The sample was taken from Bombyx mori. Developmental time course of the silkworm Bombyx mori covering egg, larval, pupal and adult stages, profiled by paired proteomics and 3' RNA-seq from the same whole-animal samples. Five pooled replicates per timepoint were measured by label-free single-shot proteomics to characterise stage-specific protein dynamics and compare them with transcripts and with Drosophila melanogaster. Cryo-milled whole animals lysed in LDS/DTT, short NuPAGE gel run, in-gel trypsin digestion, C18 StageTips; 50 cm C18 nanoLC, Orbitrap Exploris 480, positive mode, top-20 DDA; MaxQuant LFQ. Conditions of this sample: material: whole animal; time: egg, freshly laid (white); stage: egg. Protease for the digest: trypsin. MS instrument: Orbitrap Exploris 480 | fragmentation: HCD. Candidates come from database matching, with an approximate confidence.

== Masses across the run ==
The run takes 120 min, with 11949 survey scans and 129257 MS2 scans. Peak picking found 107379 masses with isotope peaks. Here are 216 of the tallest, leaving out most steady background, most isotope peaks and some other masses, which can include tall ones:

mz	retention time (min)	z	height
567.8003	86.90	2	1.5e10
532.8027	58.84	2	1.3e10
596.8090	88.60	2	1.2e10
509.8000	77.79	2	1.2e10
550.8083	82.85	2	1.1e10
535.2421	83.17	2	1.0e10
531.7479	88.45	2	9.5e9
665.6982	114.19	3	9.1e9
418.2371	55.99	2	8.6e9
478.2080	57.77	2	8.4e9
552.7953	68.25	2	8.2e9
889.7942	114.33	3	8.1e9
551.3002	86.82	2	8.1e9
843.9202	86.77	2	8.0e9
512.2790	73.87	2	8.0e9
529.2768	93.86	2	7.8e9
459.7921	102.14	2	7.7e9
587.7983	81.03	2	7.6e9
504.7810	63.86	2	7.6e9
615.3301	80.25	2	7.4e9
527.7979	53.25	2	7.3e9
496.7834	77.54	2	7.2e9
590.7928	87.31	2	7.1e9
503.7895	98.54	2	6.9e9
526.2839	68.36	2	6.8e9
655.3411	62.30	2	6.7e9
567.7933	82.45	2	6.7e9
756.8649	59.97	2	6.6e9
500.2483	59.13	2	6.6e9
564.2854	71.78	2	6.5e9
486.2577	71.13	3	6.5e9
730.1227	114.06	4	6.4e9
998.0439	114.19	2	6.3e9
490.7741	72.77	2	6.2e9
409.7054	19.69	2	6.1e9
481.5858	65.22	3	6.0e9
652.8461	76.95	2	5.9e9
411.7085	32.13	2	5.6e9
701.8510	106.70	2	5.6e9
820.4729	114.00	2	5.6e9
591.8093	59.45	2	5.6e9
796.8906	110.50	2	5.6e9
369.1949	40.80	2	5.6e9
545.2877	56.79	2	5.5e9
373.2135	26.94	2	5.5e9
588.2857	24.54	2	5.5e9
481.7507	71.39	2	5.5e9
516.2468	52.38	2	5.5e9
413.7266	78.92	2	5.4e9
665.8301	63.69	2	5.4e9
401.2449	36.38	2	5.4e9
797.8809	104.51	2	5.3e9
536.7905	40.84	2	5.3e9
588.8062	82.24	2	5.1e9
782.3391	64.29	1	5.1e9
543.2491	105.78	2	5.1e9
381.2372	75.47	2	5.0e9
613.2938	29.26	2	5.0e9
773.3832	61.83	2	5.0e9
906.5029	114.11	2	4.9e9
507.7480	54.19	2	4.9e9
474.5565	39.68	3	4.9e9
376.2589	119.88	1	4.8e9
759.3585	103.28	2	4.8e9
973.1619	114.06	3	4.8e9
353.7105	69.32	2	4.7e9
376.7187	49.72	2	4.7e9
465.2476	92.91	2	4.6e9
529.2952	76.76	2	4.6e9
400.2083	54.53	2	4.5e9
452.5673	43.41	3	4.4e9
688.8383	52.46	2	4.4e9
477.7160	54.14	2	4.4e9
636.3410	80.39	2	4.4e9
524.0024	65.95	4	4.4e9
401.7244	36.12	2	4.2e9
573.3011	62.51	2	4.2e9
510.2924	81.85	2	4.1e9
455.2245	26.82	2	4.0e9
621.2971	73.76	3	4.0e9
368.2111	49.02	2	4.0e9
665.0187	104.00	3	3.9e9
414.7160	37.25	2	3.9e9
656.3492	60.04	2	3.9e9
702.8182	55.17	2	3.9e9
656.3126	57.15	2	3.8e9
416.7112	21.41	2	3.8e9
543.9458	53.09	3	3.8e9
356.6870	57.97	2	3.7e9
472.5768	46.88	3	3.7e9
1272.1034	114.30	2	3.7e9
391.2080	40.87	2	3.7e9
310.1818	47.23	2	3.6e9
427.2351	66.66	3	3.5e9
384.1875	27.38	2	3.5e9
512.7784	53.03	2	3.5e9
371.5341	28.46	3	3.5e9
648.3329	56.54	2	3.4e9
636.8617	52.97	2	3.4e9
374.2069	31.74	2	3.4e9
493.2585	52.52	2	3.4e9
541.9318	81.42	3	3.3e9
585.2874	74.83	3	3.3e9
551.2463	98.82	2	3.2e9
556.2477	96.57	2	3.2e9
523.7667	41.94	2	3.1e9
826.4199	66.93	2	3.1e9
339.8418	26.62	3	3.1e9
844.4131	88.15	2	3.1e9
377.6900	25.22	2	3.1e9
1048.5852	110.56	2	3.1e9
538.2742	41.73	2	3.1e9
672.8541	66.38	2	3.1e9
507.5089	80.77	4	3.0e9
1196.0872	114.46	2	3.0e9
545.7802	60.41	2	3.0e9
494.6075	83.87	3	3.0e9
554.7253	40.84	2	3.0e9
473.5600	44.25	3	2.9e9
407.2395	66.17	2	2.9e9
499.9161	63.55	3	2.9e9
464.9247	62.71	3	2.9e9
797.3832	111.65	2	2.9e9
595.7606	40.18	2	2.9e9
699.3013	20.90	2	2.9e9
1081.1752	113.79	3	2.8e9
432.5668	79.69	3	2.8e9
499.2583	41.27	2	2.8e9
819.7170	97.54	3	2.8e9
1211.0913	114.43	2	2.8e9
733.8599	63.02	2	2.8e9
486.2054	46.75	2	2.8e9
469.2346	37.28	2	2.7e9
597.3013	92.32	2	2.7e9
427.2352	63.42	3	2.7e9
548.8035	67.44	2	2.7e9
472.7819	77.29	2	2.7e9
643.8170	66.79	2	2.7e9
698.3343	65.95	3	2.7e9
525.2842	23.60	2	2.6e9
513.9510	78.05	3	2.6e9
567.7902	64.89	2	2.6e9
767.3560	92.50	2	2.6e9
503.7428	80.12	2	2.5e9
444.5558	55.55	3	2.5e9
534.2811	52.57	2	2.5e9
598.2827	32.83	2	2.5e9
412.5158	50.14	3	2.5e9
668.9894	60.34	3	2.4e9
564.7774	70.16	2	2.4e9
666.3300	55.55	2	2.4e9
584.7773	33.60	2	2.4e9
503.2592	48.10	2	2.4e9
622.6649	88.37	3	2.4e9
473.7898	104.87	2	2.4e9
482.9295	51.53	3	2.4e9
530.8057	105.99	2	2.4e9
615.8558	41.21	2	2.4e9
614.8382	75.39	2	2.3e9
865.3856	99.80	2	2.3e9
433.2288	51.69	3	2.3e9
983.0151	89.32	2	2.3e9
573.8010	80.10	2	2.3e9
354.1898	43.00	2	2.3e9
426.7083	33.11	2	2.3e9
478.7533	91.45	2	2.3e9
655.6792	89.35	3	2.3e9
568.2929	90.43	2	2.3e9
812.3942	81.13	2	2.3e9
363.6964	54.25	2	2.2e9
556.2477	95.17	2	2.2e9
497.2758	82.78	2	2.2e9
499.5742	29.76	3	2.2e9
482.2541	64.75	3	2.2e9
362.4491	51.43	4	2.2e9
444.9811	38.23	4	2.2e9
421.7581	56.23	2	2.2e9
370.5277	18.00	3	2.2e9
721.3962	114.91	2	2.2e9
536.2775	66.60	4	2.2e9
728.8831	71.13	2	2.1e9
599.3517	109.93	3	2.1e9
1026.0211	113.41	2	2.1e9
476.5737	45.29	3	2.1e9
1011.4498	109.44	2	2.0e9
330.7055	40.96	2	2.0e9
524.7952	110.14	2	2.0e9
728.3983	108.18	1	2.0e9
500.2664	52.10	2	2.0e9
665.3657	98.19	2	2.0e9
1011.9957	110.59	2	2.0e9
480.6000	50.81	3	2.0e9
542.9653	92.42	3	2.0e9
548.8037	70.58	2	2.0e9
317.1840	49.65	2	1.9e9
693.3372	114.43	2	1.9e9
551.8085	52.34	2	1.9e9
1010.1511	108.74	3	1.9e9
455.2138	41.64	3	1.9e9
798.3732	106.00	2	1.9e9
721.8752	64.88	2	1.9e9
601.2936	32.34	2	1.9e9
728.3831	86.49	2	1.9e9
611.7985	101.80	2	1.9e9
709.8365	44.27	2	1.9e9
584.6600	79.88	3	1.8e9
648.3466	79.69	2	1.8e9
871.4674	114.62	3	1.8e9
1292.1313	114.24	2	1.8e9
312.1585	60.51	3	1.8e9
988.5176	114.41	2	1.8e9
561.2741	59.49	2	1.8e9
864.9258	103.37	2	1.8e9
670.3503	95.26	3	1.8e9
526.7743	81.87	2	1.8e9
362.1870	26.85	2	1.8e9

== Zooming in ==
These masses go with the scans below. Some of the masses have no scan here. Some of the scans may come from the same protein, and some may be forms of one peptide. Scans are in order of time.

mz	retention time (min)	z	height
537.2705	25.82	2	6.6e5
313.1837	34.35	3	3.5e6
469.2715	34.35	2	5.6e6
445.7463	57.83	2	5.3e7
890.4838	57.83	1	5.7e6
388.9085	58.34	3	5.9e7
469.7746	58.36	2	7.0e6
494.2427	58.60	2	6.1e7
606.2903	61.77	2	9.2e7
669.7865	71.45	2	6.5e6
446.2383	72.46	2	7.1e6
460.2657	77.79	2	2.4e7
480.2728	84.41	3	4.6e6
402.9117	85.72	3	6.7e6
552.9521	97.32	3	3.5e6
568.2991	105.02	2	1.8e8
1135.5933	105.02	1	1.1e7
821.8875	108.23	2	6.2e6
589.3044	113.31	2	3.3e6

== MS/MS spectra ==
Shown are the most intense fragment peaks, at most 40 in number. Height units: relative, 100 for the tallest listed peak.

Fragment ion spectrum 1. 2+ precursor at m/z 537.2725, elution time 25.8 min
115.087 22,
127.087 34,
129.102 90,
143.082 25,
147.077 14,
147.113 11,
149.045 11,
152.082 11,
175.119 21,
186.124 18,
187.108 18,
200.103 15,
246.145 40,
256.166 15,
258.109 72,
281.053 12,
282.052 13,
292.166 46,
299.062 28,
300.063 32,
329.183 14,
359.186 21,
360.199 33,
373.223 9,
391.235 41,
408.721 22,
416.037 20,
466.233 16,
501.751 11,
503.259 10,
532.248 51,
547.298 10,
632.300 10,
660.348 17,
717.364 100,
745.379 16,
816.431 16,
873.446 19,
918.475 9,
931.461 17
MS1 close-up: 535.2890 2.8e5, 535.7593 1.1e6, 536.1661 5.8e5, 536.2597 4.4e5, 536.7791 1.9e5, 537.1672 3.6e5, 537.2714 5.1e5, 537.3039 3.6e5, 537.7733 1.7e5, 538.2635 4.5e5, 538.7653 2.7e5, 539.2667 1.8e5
ID: AADVGKGDGQR (confidence 99%)
Protein: ADP/ATP translocase (ANT, Q86PG2)
Peak annotations:
115.087,a2
143.082,b2
175.119,y1
186.124,internal GK
258.109,b3
359.186,y7(2+)
360.199,y3
408.721,y8(2+)
466.233,y9(2+)
501.751,y10(2+)
532.248,y5
660.348,y6
717.364,y7
816.431,y8
931.461,y9

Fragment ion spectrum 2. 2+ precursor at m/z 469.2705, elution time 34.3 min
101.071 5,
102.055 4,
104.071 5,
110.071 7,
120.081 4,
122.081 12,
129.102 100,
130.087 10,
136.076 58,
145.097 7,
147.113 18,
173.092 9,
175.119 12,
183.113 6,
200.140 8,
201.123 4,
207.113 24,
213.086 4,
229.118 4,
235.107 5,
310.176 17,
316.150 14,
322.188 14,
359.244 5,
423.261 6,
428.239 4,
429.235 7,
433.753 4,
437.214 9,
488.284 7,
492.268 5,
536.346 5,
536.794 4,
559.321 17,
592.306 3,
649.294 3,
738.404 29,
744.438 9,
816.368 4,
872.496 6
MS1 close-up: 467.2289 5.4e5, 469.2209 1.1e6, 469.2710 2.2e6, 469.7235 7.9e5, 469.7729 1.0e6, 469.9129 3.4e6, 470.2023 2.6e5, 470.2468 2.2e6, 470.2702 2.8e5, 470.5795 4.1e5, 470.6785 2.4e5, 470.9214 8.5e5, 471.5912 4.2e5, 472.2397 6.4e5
ID: AKSDILYK (confidence 99%)
Protein: ADP/ATP translocase (ANT, Q86PG2)
Peak annotations:
129.102,y1-H2O
130.087,y1-NH3
136.076,imm. Y
147.113,y1
183.113,b2-NH3
200.140,b2
310.176,y2
316.150,internal SDI
423.261,y3
429.235,internal SDIL
433.753,y7(2+)
536.346,y4
738.404,y6

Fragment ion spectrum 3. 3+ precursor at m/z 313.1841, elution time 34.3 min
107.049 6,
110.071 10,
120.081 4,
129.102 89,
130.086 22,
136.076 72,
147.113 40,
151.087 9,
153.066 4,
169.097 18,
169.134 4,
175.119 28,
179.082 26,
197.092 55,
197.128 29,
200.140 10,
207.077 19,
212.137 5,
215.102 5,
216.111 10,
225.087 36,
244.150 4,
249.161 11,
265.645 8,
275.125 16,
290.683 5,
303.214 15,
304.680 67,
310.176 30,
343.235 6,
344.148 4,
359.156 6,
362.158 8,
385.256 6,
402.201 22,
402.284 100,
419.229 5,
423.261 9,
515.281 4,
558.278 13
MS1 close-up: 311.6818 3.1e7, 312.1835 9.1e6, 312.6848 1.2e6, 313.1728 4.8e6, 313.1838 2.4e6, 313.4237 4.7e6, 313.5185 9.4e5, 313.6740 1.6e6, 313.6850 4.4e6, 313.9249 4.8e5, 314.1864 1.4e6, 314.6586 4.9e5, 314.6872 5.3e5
Same neutral mass as scan 2, in a different charge state and at about the same time. The peaks in common include that scan's b2, y1, y2 and y3.
ID: AKSDILYK (confidence 98%)
Protein: ADP/ATP translocase (ANT, Q86PG2)
Peak annotations:
129.102,y1-H2O
130.086,y1-NH3
136.076,imm. Y
147.113,y1
200.140,b2
212.137,y3(2+)
310.176,y2
402.201,b4
423.261,y3
515.281,b5

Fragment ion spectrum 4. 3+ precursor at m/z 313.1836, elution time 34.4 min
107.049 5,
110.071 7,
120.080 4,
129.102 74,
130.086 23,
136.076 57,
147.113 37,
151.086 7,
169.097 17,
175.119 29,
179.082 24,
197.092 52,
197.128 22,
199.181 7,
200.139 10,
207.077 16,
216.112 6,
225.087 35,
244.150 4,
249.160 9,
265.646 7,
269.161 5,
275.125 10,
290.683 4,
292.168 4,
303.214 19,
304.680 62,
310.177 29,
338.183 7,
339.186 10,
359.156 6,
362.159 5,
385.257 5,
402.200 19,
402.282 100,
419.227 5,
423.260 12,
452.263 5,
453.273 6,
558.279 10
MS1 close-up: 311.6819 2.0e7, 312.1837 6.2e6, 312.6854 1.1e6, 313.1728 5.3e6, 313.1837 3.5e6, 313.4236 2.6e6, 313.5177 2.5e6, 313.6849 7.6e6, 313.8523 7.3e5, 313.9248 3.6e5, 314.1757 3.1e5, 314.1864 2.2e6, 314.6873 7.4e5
The same precursor as scan 3 and at about the same time. Shared peaks include scan 3's b2, b4, y1, y2 and y3.
ID: AKSDILYK (confidence 99%)
Protein: ADP/ATP translocase (ANT, Q86PG2)
Peak annotations:
129.102,y1-H2O
130.086,y1-NH3
136.076,imm. Y
147.113,y1
200.139,b2
269.161,b3-H2O
292.168,y2-H2O
310.177,y2
402.200,b4
423.260,y3

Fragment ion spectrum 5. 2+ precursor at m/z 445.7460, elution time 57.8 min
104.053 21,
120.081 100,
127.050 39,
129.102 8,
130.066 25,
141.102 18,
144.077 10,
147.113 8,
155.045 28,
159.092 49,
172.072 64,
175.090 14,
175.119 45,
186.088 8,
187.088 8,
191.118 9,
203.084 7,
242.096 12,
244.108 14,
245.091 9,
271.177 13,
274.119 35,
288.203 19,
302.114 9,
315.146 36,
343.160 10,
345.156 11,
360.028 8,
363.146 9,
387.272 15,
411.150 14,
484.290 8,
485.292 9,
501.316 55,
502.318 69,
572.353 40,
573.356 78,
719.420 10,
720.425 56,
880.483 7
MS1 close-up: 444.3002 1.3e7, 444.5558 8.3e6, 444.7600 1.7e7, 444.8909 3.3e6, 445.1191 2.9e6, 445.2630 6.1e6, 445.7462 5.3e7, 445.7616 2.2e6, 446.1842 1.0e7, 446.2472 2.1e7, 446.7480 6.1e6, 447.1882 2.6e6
ID: GNFANVIR (confidence 99%)
Protein: ADP/ATP translocase (ANT, Q86PG2)
Peak annotations:
120.081,imm. F
144.077,a2
155.045,b2-NH3
172.072,b2
175.119,y1
186.088,internal AN
271.177,y2-NH3
288.203,y2
302.114,b3-NH3
387.272,y3
484.290,y4-NH3
501.316,y4
572.353,y5
719.420,y6

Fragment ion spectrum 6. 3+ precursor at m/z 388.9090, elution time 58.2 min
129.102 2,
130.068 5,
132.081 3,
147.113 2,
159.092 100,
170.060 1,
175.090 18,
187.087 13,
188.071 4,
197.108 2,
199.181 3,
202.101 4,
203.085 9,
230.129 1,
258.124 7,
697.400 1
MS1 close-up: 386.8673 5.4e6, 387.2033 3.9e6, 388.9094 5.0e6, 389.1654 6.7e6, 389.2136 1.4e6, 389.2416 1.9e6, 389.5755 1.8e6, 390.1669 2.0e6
ID: LLLQVQHVSK (confidence 40%) / LILQVQHVSK (confidence 20%)
Protein: ADP/ATP translocase (ANT, Q86PG2), if the peptide is right
Peak annotations, assuming the first:
129.102,y1-H2O
147.113,y1
199.181,a2
697.400,y6

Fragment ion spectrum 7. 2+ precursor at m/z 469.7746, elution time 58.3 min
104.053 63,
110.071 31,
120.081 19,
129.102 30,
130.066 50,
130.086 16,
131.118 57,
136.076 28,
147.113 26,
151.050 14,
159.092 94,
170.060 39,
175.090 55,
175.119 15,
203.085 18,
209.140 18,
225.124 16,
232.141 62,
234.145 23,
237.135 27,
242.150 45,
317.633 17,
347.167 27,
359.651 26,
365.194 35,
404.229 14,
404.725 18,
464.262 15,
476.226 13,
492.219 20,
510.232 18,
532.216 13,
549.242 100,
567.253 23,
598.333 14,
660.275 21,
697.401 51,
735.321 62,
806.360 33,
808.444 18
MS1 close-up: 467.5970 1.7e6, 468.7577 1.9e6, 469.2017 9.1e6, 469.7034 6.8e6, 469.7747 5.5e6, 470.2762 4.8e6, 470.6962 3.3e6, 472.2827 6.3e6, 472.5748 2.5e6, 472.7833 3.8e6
ID: LQVQHVSK (confidence 98%)
Protein: ADP/ATP translocase (ANT, Q86PG2)
Peak annotations:
110.071,imm. H
129.102,y1-H2O
130.086,y1-NH3
147.113,y1
225.124,b2-NH3
234.145,y2
242.150,b2
365.194,internal VQH
404.229,y7-H2O(2+)
464.262,internal VQHV
598.333,y5
697.401,y6

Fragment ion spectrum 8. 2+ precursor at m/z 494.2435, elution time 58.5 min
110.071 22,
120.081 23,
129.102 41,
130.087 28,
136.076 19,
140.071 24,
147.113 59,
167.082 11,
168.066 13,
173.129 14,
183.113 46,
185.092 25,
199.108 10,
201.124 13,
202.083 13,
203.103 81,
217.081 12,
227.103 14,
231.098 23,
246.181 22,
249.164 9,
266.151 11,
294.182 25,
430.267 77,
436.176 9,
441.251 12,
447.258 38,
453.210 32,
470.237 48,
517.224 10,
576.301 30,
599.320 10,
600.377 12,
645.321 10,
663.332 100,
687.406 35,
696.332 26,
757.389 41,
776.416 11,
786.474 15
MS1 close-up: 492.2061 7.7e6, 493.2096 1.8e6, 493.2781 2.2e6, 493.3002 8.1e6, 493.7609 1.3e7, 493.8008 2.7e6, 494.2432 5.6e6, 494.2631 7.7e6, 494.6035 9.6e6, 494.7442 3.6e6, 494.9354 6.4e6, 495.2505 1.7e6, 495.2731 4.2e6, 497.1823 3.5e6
ID: TEGTSAFFK (confidence 99%)
Protein: ADP/ATP translocase (ANT, Q86PG2)
Peak annotations:
120.081,imm. F
129.102,y1-H2O
130.087,y1-NH3
147.113,y1
203.103,a2
231.098,b2
294.182,y2
441.251,y3
599.320,y5
757.389,y7

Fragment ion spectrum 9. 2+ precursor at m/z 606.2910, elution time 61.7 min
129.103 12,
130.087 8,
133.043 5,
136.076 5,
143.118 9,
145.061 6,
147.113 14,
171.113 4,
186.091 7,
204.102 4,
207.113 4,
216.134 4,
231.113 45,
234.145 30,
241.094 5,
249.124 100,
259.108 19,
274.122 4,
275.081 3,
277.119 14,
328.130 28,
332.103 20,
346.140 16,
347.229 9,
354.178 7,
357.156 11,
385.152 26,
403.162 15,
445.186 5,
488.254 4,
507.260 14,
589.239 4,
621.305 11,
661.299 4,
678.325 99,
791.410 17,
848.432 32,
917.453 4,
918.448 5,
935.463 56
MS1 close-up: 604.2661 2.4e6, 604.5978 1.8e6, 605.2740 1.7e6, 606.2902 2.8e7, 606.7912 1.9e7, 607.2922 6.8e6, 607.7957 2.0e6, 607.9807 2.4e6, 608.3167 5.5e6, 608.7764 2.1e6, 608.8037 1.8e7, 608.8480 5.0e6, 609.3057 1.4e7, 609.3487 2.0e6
ID: EFSGLGNC(cam)ISK (confidence 99%)
Protein: ADP/ATP translocase (ANT, Q86PG2)
Peak annotations:
129.103,y1-H2O
130.087,y1-NH3
133.043,imm. C(cam)
143.118,internal GL-CO
145.061,internal SG
147.113,y1
171.113,internal GL
216.134,y2-H2O
234.145,y2
249.124,a2
259.108,b2-H2O
274.122,internal C(cam)I
275.081,internal NC(cam)
277.119,b2
332.103,internal GNC(cam)
346.140,b3-H2O
347.229,y3
403.162,b4-H2O
445.186,internal LGNC(cam)
507.260,y4
621.305,y5
661.299,y6-NH3
678.325,y6
791.410,y7
848.432,y8
917.453,y9-H2O
935.463,y9

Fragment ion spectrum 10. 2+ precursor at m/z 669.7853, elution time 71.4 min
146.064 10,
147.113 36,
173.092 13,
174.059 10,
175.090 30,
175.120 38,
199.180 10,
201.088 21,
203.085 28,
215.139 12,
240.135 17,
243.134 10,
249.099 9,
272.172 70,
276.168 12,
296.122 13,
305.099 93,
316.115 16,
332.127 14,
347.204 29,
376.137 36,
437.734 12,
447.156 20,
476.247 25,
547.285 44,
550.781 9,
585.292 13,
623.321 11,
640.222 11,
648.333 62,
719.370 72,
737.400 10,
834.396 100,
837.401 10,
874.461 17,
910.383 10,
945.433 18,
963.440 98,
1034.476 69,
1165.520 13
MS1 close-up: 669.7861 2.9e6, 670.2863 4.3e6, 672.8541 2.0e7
ID: (ac)-MMAEDATAEATR (confidence 99%)
Protein: Sorting nexin-3 (A0A8R2ANZ4)
Peak annotations:
146.064,a1
173.092,internal AT
174.059,b1
175.090,internal MA-CO
175.120,y1
201.088,internal AE
203.085,internal MA
276.168,y2
305.099,b2
316.115,internal AED
332.127,internal MAE
347.204,y3
376.137,b3
447.156,internal MAED
476.247,y4
547.285,y5
648.333,y6
719.370,y7
834.396,y8
945.433,y9-H2O
963.440,y9
1034.476,y10
1165.520,y11

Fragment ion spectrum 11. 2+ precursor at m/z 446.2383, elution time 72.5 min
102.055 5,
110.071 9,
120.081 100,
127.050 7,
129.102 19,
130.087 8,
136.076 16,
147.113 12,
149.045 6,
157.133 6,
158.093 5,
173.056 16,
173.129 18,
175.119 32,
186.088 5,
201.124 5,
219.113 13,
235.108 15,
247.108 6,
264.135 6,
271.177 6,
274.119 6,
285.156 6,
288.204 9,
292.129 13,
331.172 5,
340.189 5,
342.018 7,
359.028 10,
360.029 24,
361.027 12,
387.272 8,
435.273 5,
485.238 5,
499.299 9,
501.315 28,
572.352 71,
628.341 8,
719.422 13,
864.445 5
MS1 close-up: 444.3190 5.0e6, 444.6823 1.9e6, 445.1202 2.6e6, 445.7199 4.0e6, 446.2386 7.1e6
Relative to scan 5, the neutral mass is about 0.98 Da heavier. The peaks in common include that scan's y1, y2, y3, y4, y5 and y6. Moved by the same mass: that scan's b2 to 173.056.
ID: GN(deam)FANVIR (confidence 95%)
Protein: ADP/ATP translocase (ANT, Q86PG2)
Peak annotations:
120.081,imm. F
158.093,y1-NH3
173.056,b2
175.119,y1
186.088,internal AN
219.113,internal FA
271.177,y2-NH3
285.156,internal ANV
288.204,y2
292.129,a3
387.272,y3
501.315,y4
572.352,y5
719.422,y6

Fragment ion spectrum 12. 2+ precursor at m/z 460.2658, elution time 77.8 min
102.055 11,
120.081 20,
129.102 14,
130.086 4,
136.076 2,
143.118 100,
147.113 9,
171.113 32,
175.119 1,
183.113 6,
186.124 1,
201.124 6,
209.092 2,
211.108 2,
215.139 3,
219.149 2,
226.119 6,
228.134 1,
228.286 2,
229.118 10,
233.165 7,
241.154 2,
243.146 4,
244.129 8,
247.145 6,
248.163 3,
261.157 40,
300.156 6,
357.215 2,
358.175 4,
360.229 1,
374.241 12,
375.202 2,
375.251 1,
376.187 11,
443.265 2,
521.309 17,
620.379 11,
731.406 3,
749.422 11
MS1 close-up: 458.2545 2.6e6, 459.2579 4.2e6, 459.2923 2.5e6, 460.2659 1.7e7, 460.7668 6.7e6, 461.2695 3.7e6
ID: GLEVFINK (confidence 99%)
Protein: Sorting nexin-3 (A0A8R2ANZ4)
Peak annotations:
102.055,imm. E
120.081,imm. F
129.102,y1-H2O
130.086,y1-NH3
143.118,a2
147.113,y1
171.113,b2
201.124,internal EV-CO
211.108,internal EV-H2O
219.149,internal VF-CO
228.134,internal IN
229.118,internal EV
243.146,y2-H2O
244.129,y2-NH3
247.145,internal VF
261.157,y2
300.156,b3
357.215,y3-NH3
358.175,internal EVF-H2O
360.229,internal VFI
374.241,y3
375.202,internal FIN
376.187,internal EVF
521.309,y4
620.379,y5
731.406,y6-H2O
749.422,y6

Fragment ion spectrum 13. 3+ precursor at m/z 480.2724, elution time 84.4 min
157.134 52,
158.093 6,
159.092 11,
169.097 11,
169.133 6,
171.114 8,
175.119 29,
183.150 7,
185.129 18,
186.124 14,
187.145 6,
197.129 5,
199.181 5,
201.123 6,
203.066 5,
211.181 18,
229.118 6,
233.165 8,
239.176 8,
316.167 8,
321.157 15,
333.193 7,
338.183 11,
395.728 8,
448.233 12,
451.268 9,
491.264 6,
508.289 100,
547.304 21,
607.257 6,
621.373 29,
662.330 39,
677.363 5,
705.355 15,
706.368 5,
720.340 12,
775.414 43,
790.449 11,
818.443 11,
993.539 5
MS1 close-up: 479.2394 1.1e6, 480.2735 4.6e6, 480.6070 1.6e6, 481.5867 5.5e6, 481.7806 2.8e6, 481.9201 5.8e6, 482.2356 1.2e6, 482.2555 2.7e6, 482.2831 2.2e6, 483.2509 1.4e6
ID: (cam)-IFKSDGLIGLYR (confidence 55%) / IFK(cam)SDGLIGLYR (confidence 35%)
Protein: ADP/ATP translocase (ANT, Q86PG2)
Peak annotations, assuming the first:
158.093,y1-NH3
171.114,b1
175.119,y1
203.066,internal SD
321.157,y2-NH3
338.183,y2
451.268,y3
491.264,y4-NH3
508.289,y4
621.373,y5
677.363,a6
705.355,b6
790.449,a7
818.443,b7
993.539,y9

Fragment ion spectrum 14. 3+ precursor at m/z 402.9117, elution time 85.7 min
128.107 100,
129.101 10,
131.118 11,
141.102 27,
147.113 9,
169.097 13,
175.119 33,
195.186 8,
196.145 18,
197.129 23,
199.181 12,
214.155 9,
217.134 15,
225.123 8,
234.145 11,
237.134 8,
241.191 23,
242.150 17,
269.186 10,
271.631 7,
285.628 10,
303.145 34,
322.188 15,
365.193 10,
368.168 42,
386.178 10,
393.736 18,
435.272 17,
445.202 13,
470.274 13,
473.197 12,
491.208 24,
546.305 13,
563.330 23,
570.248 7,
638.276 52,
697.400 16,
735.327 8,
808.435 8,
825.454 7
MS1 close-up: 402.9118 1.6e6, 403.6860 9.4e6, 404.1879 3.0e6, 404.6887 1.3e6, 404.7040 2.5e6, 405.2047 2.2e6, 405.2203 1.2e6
Compared with scan 7, this peptide measures about 268.18 Da heavier. The peaks in common include that scan's y1, y2 and y6.
ID: (ac)-LLLQVQHVSK (confidence 55%) / (ac)-LILQVQHVSK (confidence 15%)
Protein: ADP/ATP translocase (ANT, Q86PG2), if the peptide is right
Peak annotations, assuming the first:
128.107,a1
129.101,y1-H2O
147.113,y1
234.145,y2
241.191,a2
269.186,b2
365.193,internal VQH
470.274,y4
697.400,y6
808.435,y7-NH3
825.454,y7

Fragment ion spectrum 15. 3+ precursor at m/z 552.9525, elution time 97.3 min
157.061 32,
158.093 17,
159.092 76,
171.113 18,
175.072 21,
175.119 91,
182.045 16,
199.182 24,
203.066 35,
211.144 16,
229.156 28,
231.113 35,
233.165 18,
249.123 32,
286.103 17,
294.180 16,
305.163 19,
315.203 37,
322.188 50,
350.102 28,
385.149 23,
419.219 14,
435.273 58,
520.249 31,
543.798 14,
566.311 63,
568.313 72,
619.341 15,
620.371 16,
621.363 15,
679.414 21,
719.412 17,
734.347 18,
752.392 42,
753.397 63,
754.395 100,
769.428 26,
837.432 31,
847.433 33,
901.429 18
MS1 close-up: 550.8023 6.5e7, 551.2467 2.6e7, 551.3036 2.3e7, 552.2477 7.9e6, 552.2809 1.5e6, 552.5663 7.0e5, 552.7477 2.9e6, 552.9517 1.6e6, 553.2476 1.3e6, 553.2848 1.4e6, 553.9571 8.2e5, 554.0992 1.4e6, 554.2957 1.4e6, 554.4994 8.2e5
ID: EFSGLGNC(cam)ISK(cam)IFK (confidence 35%)
Protein: ADP/ATP translocase (ANT, Q86PG2), if the peptide is right
Peak annotations:
249.123,a2
294.180,y2
679.414,y5

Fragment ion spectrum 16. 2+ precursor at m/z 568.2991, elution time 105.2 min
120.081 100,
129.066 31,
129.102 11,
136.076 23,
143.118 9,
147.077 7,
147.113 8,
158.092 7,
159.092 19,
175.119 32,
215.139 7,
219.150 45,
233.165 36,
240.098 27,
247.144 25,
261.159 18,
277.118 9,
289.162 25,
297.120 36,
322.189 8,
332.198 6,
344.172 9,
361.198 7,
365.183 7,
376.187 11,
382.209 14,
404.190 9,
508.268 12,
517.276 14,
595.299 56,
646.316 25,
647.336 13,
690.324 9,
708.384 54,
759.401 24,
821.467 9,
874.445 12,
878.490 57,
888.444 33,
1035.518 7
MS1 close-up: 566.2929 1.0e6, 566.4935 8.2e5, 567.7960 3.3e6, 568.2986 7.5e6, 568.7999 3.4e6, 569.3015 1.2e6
ID: EQGLLSFWR (confidence 99%)
Protein: ADP/ATP translocase (ANT, Q86PG2)
Peak annotations:
120.081,imm. F
158.092,y1-NH3
159.092,imm. W
175.119,y1
240.098,b2-H2O
297.120,b3-H2O
344.172,y2-NH3
361.198,y2
508.268,y3
595.299,y4
708.384,y5
821.467,y6
878.490,y7
Likely co-fragmented peptide: VFEIEIDGGR, 2+, precursor 567.79. Ions: b2 247.144, y3 289.162, b3 376.187, y4 404.190, y5 517.276, y6 646.316, y7 759.401, y8 888.444, y9 1035.518

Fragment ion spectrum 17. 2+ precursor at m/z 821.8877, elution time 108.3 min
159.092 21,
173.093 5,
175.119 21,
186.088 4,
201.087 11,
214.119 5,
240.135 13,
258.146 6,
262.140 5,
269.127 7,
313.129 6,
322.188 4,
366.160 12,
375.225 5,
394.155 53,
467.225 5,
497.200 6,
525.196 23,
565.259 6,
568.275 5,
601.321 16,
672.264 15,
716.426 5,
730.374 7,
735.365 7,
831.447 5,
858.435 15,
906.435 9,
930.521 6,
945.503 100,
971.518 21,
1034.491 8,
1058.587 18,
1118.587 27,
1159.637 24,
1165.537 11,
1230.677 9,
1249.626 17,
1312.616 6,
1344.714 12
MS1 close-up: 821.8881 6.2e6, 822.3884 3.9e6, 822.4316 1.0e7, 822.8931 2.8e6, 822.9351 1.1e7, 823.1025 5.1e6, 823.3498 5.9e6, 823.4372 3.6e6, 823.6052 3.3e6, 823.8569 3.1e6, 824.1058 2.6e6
ID: C(pyrocam)LHMFLQEPTIDR (confidence 70%)
Protein: Sorting nexin-3 (A0A8R2ANZ4), if the peptide is right
Peak annotations:
175.119,y1
366.160,a3
394.155,b3
497.200,a4
525.196,b4
672.264,b5
730.374,y6
858.435,y7
971.518,y8
1118.587,y9
1249.626,y10

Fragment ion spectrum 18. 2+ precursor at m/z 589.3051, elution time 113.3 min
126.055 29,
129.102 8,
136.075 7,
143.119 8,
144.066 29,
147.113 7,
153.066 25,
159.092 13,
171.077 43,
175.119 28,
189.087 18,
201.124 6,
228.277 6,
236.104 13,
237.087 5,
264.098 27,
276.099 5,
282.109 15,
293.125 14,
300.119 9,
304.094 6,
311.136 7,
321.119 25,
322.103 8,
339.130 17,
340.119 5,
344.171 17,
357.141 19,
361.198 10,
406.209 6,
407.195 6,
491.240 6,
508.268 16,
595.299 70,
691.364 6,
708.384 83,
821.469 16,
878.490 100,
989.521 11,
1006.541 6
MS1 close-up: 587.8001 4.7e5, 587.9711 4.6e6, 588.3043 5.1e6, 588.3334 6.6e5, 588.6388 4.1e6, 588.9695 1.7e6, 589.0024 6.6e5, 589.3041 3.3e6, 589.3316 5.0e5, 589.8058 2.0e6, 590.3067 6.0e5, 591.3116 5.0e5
Against scan 16, this peptide measures about 42.01 Da heavier. Shared peaks include that scan's y1, y2, y3, y4, y5, y6 and y7.
ID: (ac)-EQGLLSFWR (confidence 85%)
Protein: ADP/ATP translocase (ANT, Q86PG2)
Peak annotations:
144.066,a1
159.092,imm. W
175.119,y1
201.124,internal LS
282.109,b2-H2O
300.119,b2
339.130,b3-H2O
344.171,y2-NH3
357.141,b3
361.198,y2
491.240,y3-NH3
508.268,y3
595.299,y4
708.384,y5
821.469,y6
878.490,y7
989.521,y8-NH3
1006.541,y8

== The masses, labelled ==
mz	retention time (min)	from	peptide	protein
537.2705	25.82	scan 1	AADVGKGDGQR	ANT
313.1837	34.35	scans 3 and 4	AKSDILYK	ANT
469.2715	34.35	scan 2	AKSDILYK	ANT
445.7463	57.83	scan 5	GNFANVIR	ANT
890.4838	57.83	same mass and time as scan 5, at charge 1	GNFANVIR	ANT
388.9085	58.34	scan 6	LLLQVQHVSK (only a guess)	ANT, if the peptide is right
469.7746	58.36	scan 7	LQVQHVSK	ANT
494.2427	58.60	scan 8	TEGTSAFFK	ANT
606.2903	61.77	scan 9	EFSGLGNC(cam)ISK	ANT
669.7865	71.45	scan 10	(ac)-MMAEDATAEATR	Sorting nexin-3 (A0A8R2ANZ4)
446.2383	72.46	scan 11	GN(deam)FANVIR	ANT
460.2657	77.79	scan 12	GLEVFINK	Sorting nexin-3 (A0A8R2ANZ4)
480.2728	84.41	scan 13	(cam)-IFKSDGLIGLYR (site uncertain)	ANT
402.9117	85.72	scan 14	(ac)-LLLQVQHVSK (uncertain)	ANT, if the peptide is right
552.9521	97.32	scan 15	EFSGLGNC(cam)ISK(cam)IFK (only a guess)	ANT, if the peptide is right
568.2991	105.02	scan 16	EQGLLSFWR	ANT
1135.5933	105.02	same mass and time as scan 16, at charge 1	EQGLLSFWR	ANT
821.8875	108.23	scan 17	C(pyrocam)LHMFLQEPTIDR (uncertain)	Sorting nexin-3 (A0A8R2ANZ4), if the peptide is right
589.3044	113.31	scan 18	(ac)-EQGLLSFWR	ANT

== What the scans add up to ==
- Scans 1, 2, 3, 4, 5, 7, 8, 9, 11, 13, 16 and 18: 8 peptides of ADP/ATP translocase (ANT, Q86PG2). These scans cover residues 38-45, 66-82, 144-177, 247-254 and 266-274 of its 300 residues. Scans 6, 14 and 15 may belong here too.
- Scans 10 and 12: 2 peptides of Sorting nexin-3 (A0A8R2ANZ4). These scans cover residues 1-12 and 125-132 of its 166 residues. Scan 17 may belong here too.